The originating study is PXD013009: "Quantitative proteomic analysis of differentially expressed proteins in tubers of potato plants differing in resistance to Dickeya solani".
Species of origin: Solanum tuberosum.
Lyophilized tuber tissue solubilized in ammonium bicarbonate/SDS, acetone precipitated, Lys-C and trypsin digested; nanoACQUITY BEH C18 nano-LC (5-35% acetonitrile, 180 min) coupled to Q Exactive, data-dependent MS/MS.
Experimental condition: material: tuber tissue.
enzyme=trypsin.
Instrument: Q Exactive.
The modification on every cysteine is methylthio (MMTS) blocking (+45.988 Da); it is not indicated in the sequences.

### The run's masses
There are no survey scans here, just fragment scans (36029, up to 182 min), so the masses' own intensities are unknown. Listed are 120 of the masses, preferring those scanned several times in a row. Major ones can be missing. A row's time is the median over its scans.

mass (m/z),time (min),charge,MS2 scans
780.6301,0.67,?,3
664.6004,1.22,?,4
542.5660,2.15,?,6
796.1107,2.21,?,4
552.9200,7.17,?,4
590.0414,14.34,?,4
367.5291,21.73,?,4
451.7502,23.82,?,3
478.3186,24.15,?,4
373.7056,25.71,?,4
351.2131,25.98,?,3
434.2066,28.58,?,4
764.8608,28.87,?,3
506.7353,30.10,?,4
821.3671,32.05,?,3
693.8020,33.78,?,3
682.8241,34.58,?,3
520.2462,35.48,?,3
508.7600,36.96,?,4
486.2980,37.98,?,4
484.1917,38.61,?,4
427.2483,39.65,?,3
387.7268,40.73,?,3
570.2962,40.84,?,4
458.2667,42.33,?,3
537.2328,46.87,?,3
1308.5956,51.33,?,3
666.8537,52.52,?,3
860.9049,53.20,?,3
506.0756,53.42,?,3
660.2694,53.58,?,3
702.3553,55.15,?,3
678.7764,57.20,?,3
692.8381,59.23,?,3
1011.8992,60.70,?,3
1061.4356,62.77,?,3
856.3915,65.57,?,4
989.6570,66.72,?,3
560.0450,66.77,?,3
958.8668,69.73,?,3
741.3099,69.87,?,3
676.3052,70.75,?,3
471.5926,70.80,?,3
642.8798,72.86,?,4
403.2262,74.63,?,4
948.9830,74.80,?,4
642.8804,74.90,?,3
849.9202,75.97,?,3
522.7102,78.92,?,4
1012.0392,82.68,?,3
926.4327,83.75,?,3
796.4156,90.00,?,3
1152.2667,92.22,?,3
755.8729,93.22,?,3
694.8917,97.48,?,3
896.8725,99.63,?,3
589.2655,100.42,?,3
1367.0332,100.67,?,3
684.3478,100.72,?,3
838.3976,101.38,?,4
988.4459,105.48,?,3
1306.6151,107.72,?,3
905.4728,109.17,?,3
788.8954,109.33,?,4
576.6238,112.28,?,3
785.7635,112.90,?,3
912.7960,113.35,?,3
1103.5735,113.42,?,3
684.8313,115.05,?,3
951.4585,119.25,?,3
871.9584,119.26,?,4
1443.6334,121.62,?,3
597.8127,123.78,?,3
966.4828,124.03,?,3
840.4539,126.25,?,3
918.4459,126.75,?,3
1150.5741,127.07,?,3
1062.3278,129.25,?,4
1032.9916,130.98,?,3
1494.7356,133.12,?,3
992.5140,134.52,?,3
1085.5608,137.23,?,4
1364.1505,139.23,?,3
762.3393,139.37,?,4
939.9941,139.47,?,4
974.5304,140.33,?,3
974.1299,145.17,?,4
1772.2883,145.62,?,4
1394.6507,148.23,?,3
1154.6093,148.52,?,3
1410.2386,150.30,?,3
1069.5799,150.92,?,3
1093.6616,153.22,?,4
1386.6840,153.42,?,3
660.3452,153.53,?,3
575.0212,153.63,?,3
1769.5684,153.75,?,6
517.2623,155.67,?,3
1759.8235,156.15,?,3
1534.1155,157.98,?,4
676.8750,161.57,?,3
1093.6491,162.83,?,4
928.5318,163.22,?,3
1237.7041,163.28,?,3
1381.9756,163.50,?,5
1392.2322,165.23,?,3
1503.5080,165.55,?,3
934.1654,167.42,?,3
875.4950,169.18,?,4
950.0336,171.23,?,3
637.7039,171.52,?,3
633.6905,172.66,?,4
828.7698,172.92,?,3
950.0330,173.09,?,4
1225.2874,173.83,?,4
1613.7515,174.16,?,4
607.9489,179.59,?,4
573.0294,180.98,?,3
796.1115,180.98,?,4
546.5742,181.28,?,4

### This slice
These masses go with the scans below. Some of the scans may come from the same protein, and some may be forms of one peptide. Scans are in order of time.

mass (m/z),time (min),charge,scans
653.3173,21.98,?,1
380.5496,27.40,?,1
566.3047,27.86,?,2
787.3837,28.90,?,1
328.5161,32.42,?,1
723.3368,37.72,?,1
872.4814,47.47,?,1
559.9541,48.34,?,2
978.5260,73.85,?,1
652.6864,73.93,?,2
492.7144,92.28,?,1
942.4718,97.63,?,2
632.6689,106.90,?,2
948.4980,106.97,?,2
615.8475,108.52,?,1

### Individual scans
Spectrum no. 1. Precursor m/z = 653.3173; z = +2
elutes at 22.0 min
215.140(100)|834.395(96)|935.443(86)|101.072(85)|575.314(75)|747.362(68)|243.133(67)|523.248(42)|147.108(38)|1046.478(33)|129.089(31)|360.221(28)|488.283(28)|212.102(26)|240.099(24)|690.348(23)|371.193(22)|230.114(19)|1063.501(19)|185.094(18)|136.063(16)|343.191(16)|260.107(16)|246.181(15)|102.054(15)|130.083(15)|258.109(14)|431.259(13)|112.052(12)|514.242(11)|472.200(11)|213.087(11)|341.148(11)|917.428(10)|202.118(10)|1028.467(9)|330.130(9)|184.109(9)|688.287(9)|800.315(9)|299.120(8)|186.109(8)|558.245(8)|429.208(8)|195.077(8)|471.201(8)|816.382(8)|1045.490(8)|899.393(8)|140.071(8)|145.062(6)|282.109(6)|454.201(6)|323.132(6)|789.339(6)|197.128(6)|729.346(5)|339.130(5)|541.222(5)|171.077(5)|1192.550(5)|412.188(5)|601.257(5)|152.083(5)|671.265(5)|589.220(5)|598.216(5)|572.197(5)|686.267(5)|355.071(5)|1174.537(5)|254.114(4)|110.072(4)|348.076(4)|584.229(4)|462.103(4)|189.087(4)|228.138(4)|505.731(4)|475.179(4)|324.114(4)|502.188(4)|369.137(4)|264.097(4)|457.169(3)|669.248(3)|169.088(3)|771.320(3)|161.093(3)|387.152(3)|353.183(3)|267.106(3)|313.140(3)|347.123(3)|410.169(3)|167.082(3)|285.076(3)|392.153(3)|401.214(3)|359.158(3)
First choice: LEQTSGDSGANVK
P(correct): 99%
Annotated peaks: [(246.181, "y2"), (360.221, "y3"), (431.259, "y4"), (488.283, "y5"), (575.314, "y6"), (690.348, "y7"), (747.362, "y8"), (834.395, "y9"), (935.443, "y10"), (1063.501, "y11"), (1192.550, "y12"), (243.133, "b2"), (371.193, "b3"), (729.346, "y8-H2O"), (816.382, "y9-H2O"), (917.428, "y10-H2O"), (1045.490, "y11-H2O"), (1046.478, "y11-NH3"), (523.248, "y11-H2O++"), (1174.537, "y12-H2O"), (353.183, "b3-H2O"), (215.140, "a2"), (145.062, "internal-SG"), (161.093, "internal-TS-CO"), (171.077, "internal-TS-H2O"), (189.087, "internal-TS"), (202.118, "internal-QT-CO"), (212.102, "internal-QT-H2O"), (230.114, "internal-QT"), (240.099, "internal-EQ-H2O"), (258.109, "internal-EQ"), (341.148, "internal-EQT-H2O"), (359.158, "internal-EQT"), (101.072, "immonium Q"), (102.054, "immonium E")]

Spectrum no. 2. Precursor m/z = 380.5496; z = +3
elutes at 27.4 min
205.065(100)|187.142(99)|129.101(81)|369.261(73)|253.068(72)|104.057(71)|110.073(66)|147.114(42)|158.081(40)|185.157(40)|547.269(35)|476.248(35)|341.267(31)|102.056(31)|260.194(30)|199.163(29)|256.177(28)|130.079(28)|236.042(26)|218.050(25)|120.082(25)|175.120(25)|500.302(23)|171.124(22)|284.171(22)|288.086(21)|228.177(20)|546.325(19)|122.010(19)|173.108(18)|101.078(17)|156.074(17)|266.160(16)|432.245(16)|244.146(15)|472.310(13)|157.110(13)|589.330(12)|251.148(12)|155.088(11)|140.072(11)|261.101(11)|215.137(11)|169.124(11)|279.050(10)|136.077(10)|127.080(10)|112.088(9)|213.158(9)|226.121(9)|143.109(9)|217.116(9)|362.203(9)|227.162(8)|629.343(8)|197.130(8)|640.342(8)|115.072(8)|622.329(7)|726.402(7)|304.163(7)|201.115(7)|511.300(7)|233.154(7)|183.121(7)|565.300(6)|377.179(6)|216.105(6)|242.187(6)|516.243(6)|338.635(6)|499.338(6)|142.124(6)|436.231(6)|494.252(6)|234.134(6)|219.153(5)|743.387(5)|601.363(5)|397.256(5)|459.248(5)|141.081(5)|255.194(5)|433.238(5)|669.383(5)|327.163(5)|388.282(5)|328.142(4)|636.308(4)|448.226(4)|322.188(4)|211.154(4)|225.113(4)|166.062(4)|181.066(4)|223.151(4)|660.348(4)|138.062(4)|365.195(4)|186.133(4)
First choice: RVLMENIHK
P(correct): 99%
Annotated peaks: [(147.114, "y1"), (284.171, "y2"), (397.256, "y3"), (511.300, "y4"), (640.342, "y5"), (256.177, "b2"), (369.261, "b3"), (500.302, "b4"), (629.343, "b5"), (743.387, "b6"), (129.101, "y1-H2O"), (266.160, "y2-H2O"), (622.329, "y5-H2O"), (341.267, "a3"), (472.310, "a4"), (365.195, "internal-NIH"), (102.056, "immonium E"), (110.073, "immonium H"), (112.088, "immonium R-NH3")]

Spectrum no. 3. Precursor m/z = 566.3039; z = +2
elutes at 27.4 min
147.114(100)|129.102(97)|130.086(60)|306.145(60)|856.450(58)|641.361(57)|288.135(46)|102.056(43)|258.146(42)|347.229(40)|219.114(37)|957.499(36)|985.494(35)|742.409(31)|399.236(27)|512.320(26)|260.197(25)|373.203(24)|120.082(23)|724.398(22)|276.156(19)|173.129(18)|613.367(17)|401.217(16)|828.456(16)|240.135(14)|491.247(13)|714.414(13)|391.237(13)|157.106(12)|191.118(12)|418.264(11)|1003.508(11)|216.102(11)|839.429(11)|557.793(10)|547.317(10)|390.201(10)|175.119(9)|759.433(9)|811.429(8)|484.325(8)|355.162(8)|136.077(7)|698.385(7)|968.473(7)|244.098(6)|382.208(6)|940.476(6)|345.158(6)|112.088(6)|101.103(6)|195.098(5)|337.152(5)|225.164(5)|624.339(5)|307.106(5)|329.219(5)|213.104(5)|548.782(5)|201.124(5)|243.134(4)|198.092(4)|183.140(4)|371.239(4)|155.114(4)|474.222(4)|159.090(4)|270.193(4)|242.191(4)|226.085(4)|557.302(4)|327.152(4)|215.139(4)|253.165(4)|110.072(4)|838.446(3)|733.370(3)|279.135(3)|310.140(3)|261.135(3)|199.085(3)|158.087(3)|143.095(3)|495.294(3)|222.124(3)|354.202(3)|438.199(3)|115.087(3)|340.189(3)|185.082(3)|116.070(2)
First choice: RLEIETNEK
P(correct): 99%
Annotated peaks: [(147.114, "y1"), (276.156, "y2"), (390.201, "y3"), (491.247, "y4"), (733.370, "y6"), (270.193, "b2"), (399.236, "b3"), (512.320, "b4"), (641.361, "b5"), (742.409, "b6"), (856.450, "b7"), (985.494, "b8"), (129.102, "y1-H2O"), (130.086, "y1-NH3"), (258.146, "y2-H2O"), (474.222, "y4-NH3"), (957.499, "y8-H2O"), (253.165, "b2-NH3"), (382.208, "b3-NH3"), (495.294, "b4-NH3"), (624.339, "b5-NH3"), (724.398, "b6-H2O"), (838.446, "b7-H2O"), (839.429, "b7-NH3"), (968.473, "b8-NH3"), (371.239, "a3"), (484.325, "a4"), (613.367, "a5"), (714.414, "a6"), (828.456, "a7"), (557.302, "p-H2O++"), (557.793, "p-NH3++"), (215.139, "internal-LE-CO"), (243.134, "internal-LE"), (102.056, "immonium E"), (112.088, "immonium R-NH3")]

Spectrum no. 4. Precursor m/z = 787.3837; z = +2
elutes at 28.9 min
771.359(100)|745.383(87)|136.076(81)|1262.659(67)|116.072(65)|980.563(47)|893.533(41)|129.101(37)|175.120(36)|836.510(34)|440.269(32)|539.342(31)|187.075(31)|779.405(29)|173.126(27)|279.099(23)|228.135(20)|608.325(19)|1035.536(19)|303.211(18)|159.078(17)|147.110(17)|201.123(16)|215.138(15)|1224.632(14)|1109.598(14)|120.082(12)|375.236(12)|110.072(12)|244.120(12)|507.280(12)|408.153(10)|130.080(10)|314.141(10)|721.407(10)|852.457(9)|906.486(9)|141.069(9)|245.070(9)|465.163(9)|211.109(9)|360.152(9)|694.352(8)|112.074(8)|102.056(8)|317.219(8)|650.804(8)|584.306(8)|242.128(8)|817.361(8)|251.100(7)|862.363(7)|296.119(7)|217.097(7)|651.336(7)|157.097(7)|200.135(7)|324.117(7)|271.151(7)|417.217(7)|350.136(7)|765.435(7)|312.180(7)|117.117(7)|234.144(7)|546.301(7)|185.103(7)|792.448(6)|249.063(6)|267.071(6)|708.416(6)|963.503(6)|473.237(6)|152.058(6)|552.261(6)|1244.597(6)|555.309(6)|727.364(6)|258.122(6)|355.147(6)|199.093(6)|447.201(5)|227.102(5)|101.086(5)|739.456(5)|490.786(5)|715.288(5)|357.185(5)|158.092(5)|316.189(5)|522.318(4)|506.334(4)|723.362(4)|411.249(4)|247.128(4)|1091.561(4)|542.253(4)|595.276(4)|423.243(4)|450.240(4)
First choice: GEYDESGPSIVHRK
P(correct): 99%
Annotated peaks: [(147.110, "y1"), (303.211, "y2"), (440.269, "y3"), (539.342, "y4"), (739.456, "y6"), (836.510, "y7"), (893.533, "y8"), (980.563, "y9"), (490.786, "y9++"), (1109.598, "y10"), (555.309, "y10++"), (1224.632, "y11"), (694.352, "y12++"), (187.075, "b2"), (350.136, "b3"), (465.163, "b4"), (129.101, "y1-H2O"), (423.243, "y3-NH3"), (522.318, "y4-NH3"), (546.301, "y10-H2O++"), (159.078, "a2"), (102.056, "immonium E"), (110.072, "immonium H"), (136.076, "immonium Y")]

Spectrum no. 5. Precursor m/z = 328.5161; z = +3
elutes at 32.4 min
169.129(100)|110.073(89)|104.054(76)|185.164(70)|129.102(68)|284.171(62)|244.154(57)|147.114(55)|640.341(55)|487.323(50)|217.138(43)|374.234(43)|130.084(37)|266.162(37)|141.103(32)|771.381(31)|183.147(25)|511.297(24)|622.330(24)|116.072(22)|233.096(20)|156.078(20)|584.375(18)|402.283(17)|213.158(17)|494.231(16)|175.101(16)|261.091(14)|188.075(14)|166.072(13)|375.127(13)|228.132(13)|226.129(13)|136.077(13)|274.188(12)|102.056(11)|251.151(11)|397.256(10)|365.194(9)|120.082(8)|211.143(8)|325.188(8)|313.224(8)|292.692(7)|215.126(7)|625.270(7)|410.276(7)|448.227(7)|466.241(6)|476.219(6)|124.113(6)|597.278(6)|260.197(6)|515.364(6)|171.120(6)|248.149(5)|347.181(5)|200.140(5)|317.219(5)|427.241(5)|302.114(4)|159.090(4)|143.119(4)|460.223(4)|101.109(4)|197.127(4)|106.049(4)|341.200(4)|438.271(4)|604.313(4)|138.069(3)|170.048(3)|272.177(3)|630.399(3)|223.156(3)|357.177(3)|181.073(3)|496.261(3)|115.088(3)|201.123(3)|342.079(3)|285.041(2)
Against scan 2, this peptide measures about 156.10 Da lighter. Recurring here: scan 2's y1, y2, y3, y4 and y5. Moved by the same mass: scan 2's b3 to 213.158 (b2 here).
First choice: VLMENIHK
P(correct): 99%
Annotated peaks: [(147.114, "y1"), (284.171, "y2"), (397.256, "y3"), (511.297, "y4"), (640.341, "y5"), (771.381, "y6"), (213.158, "b2"), (129.102, "y1-H2O"), (130.084, "y1-NH3"), (266.162, "y2-H2O"), (622.330, "y5-H2O"), (185.164, "a2"), (357.177, "internal-ENI"), (365.194, "internal-NIH"), (101.109, "immonium K"), (102.056, "immonium E"), (104.054, "immonium M"), (110.073, "immonium H")]

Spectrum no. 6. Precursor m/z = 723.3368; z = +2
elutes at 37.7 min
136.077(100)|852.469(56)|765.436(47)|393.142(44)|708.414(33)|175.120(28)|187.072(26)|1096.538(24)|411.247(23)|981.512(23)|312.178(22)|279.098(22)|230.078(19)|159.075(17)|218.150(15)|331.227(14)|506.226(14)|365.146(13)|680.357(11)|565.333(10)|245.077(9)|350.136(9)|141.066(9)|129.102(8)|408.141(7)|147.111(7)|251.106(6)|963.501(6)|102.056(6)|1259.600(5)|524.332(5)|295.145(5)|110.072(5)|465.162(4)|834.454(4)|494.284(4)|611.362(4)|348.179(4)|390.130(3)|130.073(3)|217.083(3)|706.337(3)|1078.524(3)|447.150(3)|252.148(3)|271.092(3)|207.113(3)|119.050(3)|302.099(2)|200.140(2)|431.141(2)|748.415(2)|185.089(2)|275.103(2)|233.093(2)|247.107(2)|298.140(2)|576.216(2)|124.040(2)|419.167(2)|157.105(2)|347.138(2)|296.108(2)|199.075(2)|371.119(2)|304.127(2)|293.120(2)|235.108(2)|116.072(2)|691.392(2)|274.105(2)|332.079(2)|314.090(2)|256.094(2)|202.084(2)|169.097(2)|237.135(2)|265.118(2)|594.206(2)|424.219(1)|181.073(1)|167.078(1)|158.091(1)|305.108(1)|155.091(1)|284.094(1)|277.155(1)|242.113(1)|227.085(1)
Against scan 4, this peptide measures about 128.09 Da lighter. The peaks in common include scan 4's b2, b3 and b4. Moved by the same mass: scan 4's y2 to 175.120 (y1 here), y3 to 312.178 (y2 here), y4 to 411.247 (y3 here), y6 to 611.362 (y5 here), y7 to 708.414 (y6 here).
First choice: GEYDESGPSIVHR
P(correct): 99%
Annotated peaks: [(175.120, "y1"), (312.178, "y2"), (411.247, "y3"), (524.332, "y4"), (611.362, "y5"), (708.414, "y6"), (765.436, "y7"), (852.469, "y8"), (981.512, "y9"), (1096.538, "y10"), (1259.600, "y11"), (187.072, "b2"), (350.136, "b3"), (465.162, "b4"), (594.206, "b5"), (158.091, "y1-NH3"), (691.392, "y6-NH3"), (748.415, "y7-NH3"), (834.454, "y8-H2O"), (963.501, "y9-H2O"), (1078.524, "y10-H2O"), (447.150, "b4-H2O"), (159.075, "a2"), (217.083, "internal-ES"), (237.135, "internal-VH"), (242.113, "internal-SGP"), (245.077, "internal-DE"), (256.094, "internal-ESG-H2O"), (274.105, "internal-ESG"), (279.098, "internal-YD"), (390.130, "internal-EYD-H2O"), (408.141, "internal-EYD"), (102.056, "immonium E"), (110.072, "immonium H"), (136.077, "immonium Y")]

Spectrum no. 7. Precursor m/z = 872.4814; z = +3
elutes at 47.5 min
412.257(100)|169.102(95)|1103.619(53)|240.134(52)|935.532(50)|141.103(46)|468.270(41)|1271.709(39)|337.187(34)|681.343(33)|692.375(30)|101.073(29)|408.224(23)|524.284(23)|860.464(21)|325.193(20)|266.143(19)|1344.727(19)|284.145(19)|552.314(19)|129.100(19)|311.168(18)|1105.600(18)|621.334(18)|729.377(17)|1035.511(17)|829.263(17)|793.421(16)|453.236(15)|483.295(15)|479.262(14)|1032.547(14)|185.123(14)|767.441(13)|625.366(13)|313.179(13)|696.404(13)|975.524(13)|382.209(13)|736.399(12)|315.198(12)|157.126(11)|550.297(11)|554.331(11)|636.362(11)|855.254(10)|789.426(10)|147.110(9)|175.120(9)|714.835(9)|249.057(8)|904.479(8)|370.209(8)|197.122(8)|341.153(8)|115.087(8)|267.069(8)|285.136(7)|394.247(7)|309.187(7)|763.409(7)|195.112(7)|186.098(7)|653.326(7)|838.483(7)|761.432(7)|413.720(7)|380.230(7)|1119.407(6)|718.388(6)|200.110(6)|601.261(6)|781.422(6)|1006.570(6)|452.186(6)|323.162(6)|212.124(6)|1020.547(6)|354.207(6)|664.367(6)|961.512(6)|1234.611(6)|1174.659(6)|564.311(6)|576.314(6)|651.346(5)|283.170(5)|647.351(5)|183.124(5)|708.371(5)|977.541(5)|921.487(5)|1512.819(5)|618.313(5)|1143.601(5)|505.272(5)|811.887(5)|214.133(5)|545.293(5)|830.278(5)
First choice: LAQGPGEKPVQPAAPAPAPAAAAAAPPAK
P(correct): 99%
Annotated peaks: [(412.257, "y4"), (483.295, "y5"), (554.331, "y6"), (625.366, "y7"), (696.404, "y8"), (767.441, "y9"), (838.483, "y10"), (935.532, "y11"), (468.270, "y11++"), (1006.570, "y12"), (1103.619, "y13"), (552.314, "y13++"), (1174.659, "y14"), (1271.709, "y15"), (636.362, "y15++"), (370.209, "b4"), (524.284, "b6"), (653.326, "b7"), (781.422, "b8"), (977.541, "b10"), (1105.600, "b11"), (1344.727, "b14"), (1512.819, "b16"), (394.247, "y4-H2O"), (763.409, "b8-H2O"), (382.209, "b8-H2O++"), (860.464, "b9-H2O"), (240.134, "internal-PAA"), (337.187, "internal-PAAP"), (408.224, "internal-PAAPA"), (479.262, "internal-PAPAAA"), (564.311, "internal-PVQPAA"), (101.073, "immonium Q")]

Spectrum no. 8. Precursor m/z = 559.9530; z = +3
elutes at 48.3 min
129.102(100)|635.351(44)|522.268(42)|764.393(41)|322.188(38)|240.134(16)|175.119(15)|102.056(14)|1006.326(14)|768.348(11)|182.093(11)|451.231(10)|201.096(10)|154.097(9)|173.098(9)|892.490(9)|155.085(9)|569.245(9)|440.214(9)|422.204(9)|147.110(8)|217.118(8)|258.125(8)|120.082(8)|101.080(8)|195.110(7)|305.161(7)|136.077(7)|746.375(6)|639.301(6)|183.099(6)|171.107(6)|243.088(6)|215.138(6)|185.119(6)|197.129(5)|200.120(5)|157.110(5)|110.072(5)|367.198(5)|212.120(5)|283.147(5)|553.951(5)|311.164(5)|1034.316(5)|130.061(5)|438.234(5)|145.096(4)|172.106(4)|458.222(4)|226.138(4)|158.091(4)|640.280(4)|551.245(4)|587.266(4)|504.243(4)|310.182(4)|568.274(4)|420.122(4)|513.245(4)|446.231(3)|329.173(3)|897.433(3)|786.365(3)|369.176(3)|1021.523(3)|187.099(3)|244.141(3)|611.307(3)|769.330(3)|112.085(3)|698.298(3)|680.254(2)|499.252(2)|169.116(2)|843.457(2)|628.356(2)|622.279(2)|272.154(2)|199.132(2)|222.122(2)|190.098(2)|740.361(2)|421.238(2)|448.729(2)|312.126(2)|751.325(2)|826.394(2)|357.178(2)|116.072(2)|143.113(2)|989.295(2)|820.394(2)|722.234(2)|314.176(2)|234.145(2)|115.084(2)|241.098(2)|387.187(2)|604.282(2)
First choice: QAKEEAEKEIAEFR
P(correct): 99%
Annotated peaks: [(175.119, "y1"), (322.188, "y2"), (451.231, "y3"), (522.268, "y4"), (635.351, "y5"), (764.393, "y6"), (892.490, "y7"), (1021.523, "y8"), (611.307, "y10++"), (786.365, "b7"), (157.110, "y1-H2O"), (158.091, "y1-NH3"), (305.161, "y2-NH3"), (438.234, "y7-NH3++"), (182.093, "b2-H2O"), (440.214, "b4-NH3"), (568.274, "b5-H2O"), (768.348, "b7-H2O"), (769.330, "b7-NH3"), (897.433, "b8-NH3"), (448.729, "b8-H2O++"), (513.245, "b9-H2O++"), (172.106, "a2"), (553.951, "p-H2O+++"), (369.176, "internal-KEE-H2O"), (387.187, "internal-KEE"), (458.222, "internal-AKEE"), (102.056, "immonium E"), (120.082, "immonium F")]

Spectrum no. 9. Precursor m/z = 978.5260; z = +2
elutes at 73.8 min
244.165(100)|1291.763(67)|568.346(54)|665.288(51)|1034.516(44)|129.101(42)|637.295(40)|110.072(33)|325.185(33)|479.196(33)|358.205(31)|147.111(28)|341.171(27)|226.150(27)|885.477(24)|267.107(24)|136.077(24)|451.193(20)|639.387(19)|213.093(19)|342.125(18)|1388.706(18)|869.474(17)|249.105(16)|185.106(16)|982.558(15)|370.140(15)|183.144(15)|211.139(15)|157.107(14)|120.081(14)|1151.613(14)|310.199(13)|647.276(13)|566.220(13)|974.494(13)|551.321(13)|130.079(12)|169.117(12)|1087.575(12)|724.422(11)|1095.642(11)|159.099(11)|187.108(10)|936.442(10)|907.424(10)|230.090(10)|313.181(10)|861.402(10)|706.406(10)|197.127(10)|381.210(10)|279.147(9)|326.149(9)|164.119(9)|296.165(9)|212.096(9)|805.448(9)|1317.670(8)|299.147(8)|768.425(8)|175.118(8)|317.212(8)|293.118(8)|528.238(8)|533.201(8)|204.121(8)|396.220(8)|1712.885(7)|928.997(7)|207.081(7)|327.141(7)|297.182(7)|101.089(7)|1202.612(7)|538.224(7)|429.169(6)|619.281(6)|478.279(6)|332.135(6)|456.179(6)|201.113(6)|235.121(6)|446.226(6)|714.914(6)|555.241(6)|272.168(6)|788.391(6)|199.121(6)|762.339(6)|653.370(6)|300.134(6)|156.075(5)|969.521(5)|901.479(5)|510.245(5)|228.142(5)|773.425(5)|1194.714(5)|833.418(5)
First choice: VSPDEHPVLLTEAPLNPK
P(correct): 99%
Annotated peaks: [(147.111, "y1"), (244.165, "y2"), (358.205, "y3"), (568.346, "y5"), (639.387, "y6"), (768.425, "y7"), (869.474, "y8"), (982.558, "y9"), (1095.642, "y10"), (1194.714, "y11"), (1291.763, "y12"), (714.914, "y13++"), (885.477, "y16++"), (928.997, "y17++"), (187.108, "b2"), (665.288, "b6"), (762.339, "b7"), (861.402, "b8"), (974.494, "b9"), (1087.575, "b10"), (1317.670, "b12"), (1388.706, "b13"), (1712.885, "b16"), (129.101, "y1-H2O"), (551.321, "y5-NH3"), (706.406, "y13-NH3++"), (647.276, "b6-H2O"), (637.295, "a6"), (833.418, "a8"), (969.521, "p-H2O++"), (197.127, "internal-PV"), (235.121, "internal-HP"), (267.107, "internal-EH"), (325.185, "internal-PLN"), (110.072, "immonium H")]

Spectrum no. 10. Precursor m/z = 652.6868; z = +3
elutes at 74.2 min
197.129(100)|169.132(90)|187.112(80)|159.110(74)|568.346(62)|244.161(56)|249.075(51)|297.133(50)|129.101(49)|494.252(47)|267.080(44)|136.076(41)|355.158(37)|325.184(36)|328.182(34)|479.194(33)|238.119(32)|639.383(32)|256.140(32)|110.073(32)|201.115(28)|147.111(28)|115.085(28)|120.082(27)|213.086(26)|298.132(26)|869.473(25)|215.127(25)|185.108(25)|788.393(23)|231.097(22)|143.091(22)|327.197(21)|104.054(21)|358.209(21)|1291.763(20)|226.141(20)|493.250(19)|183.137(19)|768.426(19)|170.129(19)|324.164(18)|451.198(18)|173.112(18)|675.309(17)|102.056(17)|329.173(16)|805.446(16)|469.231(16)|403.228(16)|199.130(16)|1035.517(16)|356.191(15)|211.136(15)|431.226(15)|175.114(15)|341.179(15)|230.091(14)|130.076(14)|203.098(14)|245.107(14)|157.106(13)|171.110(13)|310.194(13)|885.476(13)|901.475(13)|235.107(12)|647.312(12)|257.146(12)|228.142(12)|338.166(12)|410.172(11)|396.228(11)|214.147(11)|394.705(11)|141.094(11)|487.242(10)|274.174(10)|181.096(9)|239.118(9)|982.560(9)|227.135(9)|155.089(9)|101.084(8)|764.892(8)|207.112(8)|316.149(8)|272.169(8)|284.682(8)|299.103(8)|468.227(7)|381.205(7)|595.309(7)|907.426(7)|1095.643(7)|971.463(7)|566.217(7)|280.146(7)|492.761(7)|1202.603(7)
The same neutral mass as scan 9, in a different charge state and at about the same time. Shared peaks include scan 9's y5, y6, y7, y8, y9, y10, y12 and y16++.
First choice: VSPDEHPVLLTEAPLNPK
P(correct): 99%
Annotated peaks: [(147.111, "y1"), (358.209, "y3"), (568.346, "y5"), (639.383, "y6"), (768.426, "y7"), (869.473, "y8"), (982.560, "y9"), (1095.643, "y10"), (1291.763, "y12"), (885.476, "y16++"), (341.179, "y3-NH3"), (102.056, "immonium E"), (110.073, "immonium H")]

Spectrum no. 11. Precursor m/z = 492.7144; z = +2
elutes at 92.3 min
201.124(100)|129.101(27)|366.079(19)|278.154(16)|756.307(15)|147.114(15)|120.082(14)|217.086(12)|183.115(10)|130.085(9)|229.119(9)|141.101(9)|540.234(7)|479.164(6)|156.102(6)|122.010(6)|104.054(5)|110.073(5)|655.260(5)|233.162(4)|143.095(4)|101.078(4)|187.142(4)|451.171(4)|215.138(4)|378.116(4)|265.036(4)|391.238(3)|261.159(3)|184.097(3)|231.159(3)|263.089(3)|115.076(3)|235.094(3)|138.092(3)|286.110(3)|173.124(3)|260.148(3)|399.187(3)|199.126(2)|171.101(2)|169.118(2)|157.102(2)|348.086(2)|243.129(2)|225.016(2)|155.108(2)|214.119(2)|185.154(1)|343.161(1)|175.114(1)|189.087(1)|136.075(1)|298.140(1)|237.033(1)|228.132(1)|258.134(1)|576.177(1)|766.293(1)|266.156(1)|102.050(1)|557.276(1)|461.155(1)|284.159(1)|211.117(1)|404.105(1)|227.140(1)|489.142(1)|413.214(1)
First choice: DLTDCLMK
P(correct): 99%
Annotated peaks: [(147.114, "y1"), (278.154, "y2"), (391.238, "y3"), (540.234, "y4"), (655.260, "y5"), (756.307, "y6"), (229.119, "b2"), (129.101, "y1-H2O"), (130.085, "y1-NH3"), (576.177, "b5-H2O"), (201.124, "a2"), (187.142, "internal-LT-CO"), (215.138, "internal-LT"), (235.094, "internal-CL-CO"), (263.089, "internal-CL"), (366.079, "internal-TDC"), (378.116, "internal-DCL"), (479.164, "internal-LTDC"), (104.054, "immonium M")]

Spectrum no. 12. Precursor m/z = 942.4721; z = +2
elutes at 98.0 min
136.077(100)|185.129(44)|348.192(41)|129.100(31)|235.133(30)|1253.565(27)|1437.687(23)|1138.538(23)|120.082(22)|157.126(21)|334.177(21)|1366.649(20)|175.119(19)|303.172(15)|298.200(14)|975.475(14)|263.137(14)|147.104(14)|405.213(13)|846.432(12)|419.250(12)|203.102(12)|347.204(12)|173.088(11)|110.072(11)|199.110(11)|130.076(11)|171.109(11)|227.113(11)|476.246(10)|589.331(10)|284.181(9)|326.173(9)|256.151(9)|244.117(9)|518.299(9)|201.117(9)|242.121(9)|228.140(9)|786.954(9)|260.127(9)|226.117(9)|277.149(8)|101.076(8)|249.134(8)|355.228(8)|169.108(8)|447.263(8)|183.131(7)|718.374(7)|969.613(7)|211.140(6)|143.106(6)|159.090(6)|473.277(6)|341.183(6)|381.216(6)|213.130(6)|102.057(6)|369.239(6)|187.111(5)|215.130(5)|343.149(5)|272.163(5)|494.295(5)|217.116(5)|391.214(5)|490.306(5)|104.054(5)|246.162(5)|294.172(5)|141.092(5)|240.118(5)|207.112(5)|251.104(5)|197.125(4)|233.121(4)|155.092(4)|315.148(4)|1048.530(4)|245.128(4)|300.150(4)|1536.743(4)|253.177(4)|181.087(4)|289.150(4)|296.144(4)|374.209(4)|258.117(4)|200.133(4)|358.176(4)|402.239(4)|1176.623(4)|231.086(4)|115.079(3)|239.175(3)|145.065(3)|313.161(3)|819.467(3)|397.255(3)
First choice: LAYVALDYEQEIETAR
P(correct): 50%
Also possible: LAYVALDYEQELETAR - 50%
Annotated peaks, assuming the first: [(175.119, "y1"), (347.204, "y3"), (476.246, "y4"), (589.331, "y5"), (718.374, "y6"), (846.432, "y7"), (975.475, "y8"), (1138.538, "y9"), (1253.565, "y10"), (1366.649, "y11"), (1437.687, "y12"), (1536.743, "y13"), (185.129, "b2"), (348.192, "b3"), (447.263, "b4"), (518.299, "b5"), (490.306, "a5"), (334.177, "internal-AYV"), (405.213, "internal-AYVA"), (102.057, "immonium E"), (136.077, "immonium Y")]

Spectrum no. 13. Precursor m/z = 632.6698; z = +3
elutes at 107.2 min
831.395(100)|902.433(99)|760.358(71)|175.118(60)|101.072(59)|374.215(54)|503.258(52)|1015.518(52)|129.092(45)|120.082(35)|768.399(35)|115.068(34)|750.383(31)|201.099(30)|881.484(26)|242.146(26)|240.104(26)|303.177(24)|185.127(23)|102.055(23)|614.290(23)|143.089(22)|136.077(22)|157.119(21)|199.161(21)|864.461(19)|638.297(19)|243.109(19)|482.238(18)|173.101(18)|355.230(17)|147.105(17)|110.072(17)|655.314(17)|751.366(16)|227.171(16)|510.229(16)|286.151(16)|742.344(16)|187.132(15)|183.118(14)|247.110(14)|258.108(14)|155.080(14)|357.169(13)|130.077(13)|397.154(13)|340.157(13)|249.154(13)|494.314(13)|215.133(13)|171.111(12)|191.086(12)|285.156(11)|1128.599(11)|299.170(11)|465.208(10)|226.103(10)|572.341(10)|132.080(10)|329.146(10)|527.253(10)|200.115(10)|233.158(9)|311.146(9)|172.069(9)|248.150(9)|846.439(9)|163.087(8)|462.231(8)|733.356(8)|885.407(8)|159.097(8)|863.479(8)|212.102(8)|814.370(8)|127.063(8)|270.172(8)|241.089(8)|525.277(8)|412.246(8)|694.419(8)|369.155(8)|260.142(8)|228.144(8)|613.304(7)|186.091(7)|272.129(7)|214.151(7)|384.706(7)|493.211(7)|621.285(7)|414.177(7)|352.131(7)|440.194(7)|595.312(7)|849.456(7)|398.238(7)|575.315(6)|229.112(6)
First choice: GGQNGIQLLLAAEQEAQR
P(correct): 99%
Annotated peaks: [(175.118, "y1"), (303.177, "y2"), (374.215, "y3"), (503.258, "y4"), (760.358, "y6"), (831.395, "y7"), (902.433, "y8"), (1015.518, "y9"), (1128.599, "y10"), (243.109, "b3"), (414.177, "b5"), (527.253, "b6"), (655.314, "b7"), (768.399, "b8"), (881.484, "b9"), (286.151, "y2-NH3"), (613.304, "y5-H2O"), (614.290, "y5-NH3"), (742.344, "y6-H2O"), (814.370, "y7-NH3"), (885.407, "y8-NH3"), (510.229, "b6-NH3"), (750.383, "b8-H2O"), (751.366, "b8-NH3"), (863.479, "b9-H2O"), (864.461, "b9-NH3"), (171.111, "internal-GI"), (185.127, "internal-LA"), (258.108, "internal-EQ"), (285.156, "internal-NGI"), (299.170, "internal-GIQ"), (329.146, "internal-AEQ"), (101.072, "immonium Q"), (102.055, "immonium E")]

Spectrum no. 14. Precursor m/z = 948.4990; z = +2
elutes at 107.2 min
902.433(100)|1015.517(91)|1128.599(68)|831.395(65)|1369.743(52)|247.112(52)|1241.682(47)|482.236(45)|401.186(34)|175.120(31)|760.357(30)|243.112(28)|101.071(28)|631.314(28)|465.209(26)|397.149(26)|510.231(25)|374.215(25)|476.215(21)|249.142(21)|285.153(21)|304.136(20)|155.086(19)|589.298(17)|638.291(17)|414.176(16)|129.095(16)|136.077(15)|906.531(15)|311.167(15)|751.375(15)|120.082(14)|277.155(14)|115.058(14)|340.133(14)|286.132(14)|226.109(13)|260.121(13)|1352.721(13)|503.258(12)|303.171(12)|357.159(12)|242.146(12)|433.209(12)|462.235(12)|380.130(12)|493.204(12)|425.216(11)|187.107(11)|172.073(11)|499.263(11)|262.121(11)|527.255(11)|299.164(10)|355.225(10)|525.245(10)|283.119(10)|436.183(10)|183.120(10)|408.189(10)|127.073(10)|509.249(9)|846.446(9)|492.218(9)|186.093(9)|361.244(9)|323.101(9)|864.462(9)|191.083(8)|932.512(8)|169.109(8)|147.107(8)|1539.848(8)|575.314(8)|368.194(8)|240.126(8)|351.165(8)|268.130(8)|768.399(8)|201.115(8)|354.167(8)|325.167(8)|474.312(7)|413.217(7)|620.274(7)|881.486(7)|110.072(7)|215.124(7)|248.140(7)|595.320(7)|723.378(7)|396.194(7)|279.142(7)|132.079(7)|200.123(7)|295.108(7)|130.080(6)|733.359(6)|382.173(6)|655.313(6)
The same neutral mass as scan 13, in a different charge state and at about the same time. Shared peaks include that scan's y1, y3, y4, y6, y7, y8, y9 and y10.
First choice: GGQNGIQLLLAAEQEAQR
P(correct): 99%
Annotated peaks: [(175.120, "y1"), (374.215, "y3"), (503.258, "y4"), (631.314, "y5"), (760.357, "y6"), (831.395, "y7"), (902.433, "y8"), (1015.517, "y9"), (1128.599, "y10"), (1241.682, "y11"), (1369.743, "y12"), (1539.848, "y14"), (243.112, "b3"), (414.176, "b5"), (527.255, "b6"), (655.313, "b7"), (768.399, "b8"), (881.486, "b9"), (499.263, "y9-H2O++"), (1352.721, "y12-NH3"), (397.149, "b5-NH3"), (509.249, "b6-H2O"), (510.231, "b6-NH3"), (638.291, "b7-NH3"), (751.375, "b8-NH3"), (864.462, "b9-NH3"), (172.073, "internal-NG"), (285.153, "internal-NGI"), (413.217, "internal-QNGI"), (101.071, "immonium Q")]

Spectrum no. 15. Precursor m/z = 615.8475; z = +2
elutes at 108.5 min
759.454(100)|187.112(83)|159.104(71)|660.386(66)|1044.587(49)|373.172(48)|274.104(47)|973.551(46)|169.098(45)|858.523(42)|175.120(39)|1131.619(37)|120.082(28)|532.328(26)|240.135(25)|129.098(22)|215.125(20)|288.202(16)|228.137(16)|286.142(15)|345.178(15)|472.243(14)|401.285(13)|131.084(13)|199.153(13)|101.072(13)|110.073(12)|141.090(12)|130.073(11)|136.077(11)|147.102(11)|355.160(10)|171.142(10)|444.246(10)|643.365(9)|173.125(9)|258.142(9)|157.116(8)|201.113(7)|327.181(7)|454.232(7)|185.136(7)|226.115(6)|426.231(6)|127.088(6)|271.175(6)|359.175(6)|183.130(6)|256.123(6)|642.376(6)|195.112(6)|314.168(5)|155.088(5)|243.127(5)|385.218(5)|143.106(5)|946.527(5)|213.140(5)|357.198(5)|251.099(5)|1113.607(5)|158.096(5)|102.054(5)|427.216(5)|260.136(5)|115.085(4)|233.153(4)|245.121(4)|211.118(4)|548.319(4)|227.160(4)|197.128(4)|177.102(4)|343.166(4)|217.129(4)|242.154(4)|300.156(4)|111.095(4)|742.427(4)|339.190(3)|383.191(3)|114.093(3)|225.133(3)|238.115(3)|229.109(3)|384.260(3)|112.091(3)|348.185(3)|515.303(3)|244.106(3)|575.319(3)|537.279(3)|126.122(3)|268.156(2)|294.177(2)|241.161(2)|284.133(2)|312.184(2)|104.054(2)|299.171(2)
First choice: VSADVVQMLLR
P(correct): 99%
Annotated peaks: [(175.120, "y1"), (288.202, "y2"), (401.285, "y3"), (532.328, "y4"), (660.386, "y5"), (759.454, "y6"), (858.523, "y7"), (973.551, "y8"), (1044.587, "y9"), (1131.619, "y10"), (258.142, "b3"), (373.172, "b4"), (472.243, "b5"), (271.175, "y2-NH3"), (384.260, "y3-NH3"), (515.303, "y4-NH3"), (643.365, "y5-NH3"), (742.427, "y6-NH3"), (1113.607, "y10-H2O"), (169.098, "b2-H2O"), (240.135, "b3-H2O"), (355.160, "b4-H2O"), (454.232, "b5-H2O"), (345.178, "a4"), (444.246, "a5"), (274.104, "internal-SAD"), (286.142, "internal-ADV"), (314.168, "internal-DVV"), (359.175, "internal-VQM"), (101.072, "immonium Q"), (104.054, "immonium M")]

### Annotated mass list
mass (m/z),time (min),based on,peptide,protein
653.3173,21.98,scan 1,LEQTSGDSGANVK,V-type proton ATPase subunit G (A0ABQ7V1M9)
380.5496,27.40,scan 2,RVLMENIHK,Ribosomal protein L19 (A0ABQ7TVM3)
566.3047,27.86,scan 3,RLEIETNEK,V-type proton ATPase subunit G (A0ABQ7V1M9)
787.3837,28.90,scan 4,GEYDESGPSIVHRK,AC100 (or a close relative)
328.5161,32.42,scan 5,VLMENIHK,Ribosomal protein L19 (A0ABQ7TVM3)
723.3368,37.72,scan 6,GEYDESGPSIVHR,AC100 (or a close relative)
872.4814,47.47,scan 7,LAQGPGEKPVQPAAPAPAPAAAAAAPPAK,Ribosomal protein L19 (A0ABQ7TVM3)
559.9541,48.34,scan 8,QAKEEAEKEIAEFR,V-type proton ATPase subunit G (A0ABQ7V1M9)
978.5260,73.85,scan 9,VSPDEHPVLLTEAPLNPK,AC100 (or a close relative)
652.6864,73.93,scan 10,VSPDEHPVLLTEAPLNPK,AC100 (or a close relative)
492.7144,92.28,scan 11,DLTDCLMK,AC100 (or a close relative)
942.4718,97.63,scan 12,LAYVALDYEQEIETAR (I or L uncertain),a variant or close relative of AC100
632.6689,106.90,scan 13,GGQNGIQLLLAAEQEAQR,V-type proton ATPase subunit G (A0ABQ7V1M9)
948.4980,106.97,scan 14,GGQNGIQLLLAAEQEAQR,V-type proton ATPase subunit G (A0ABQ7V1M9)
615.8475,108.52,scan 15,VSADVVQMLLR,V-type proton ATPase subunit G (A0ABQ7V1M9)

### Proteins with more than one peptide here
- Scans 1, 3, 8, 13, 14 and 15: 5 peptides of V-type proton ATPase subunit G (KY290_021478, A0ABQ7V1M9). These scans cover residues 6-23, 38-51, 62-83 and 94-104 of its 111 residues.
- Scans 2, 5 and 7: 3 peptides of Ribosomal protein L19 (KY290_037482, A0ABQ7TVM3). These scans cover residues 136-144 and 181-209 of its 220 residues.
- Scans 4, 6, 9, 10, 11 and 12: 5 peptides of Actin-100 (AC100, P30172) or of its close relatives.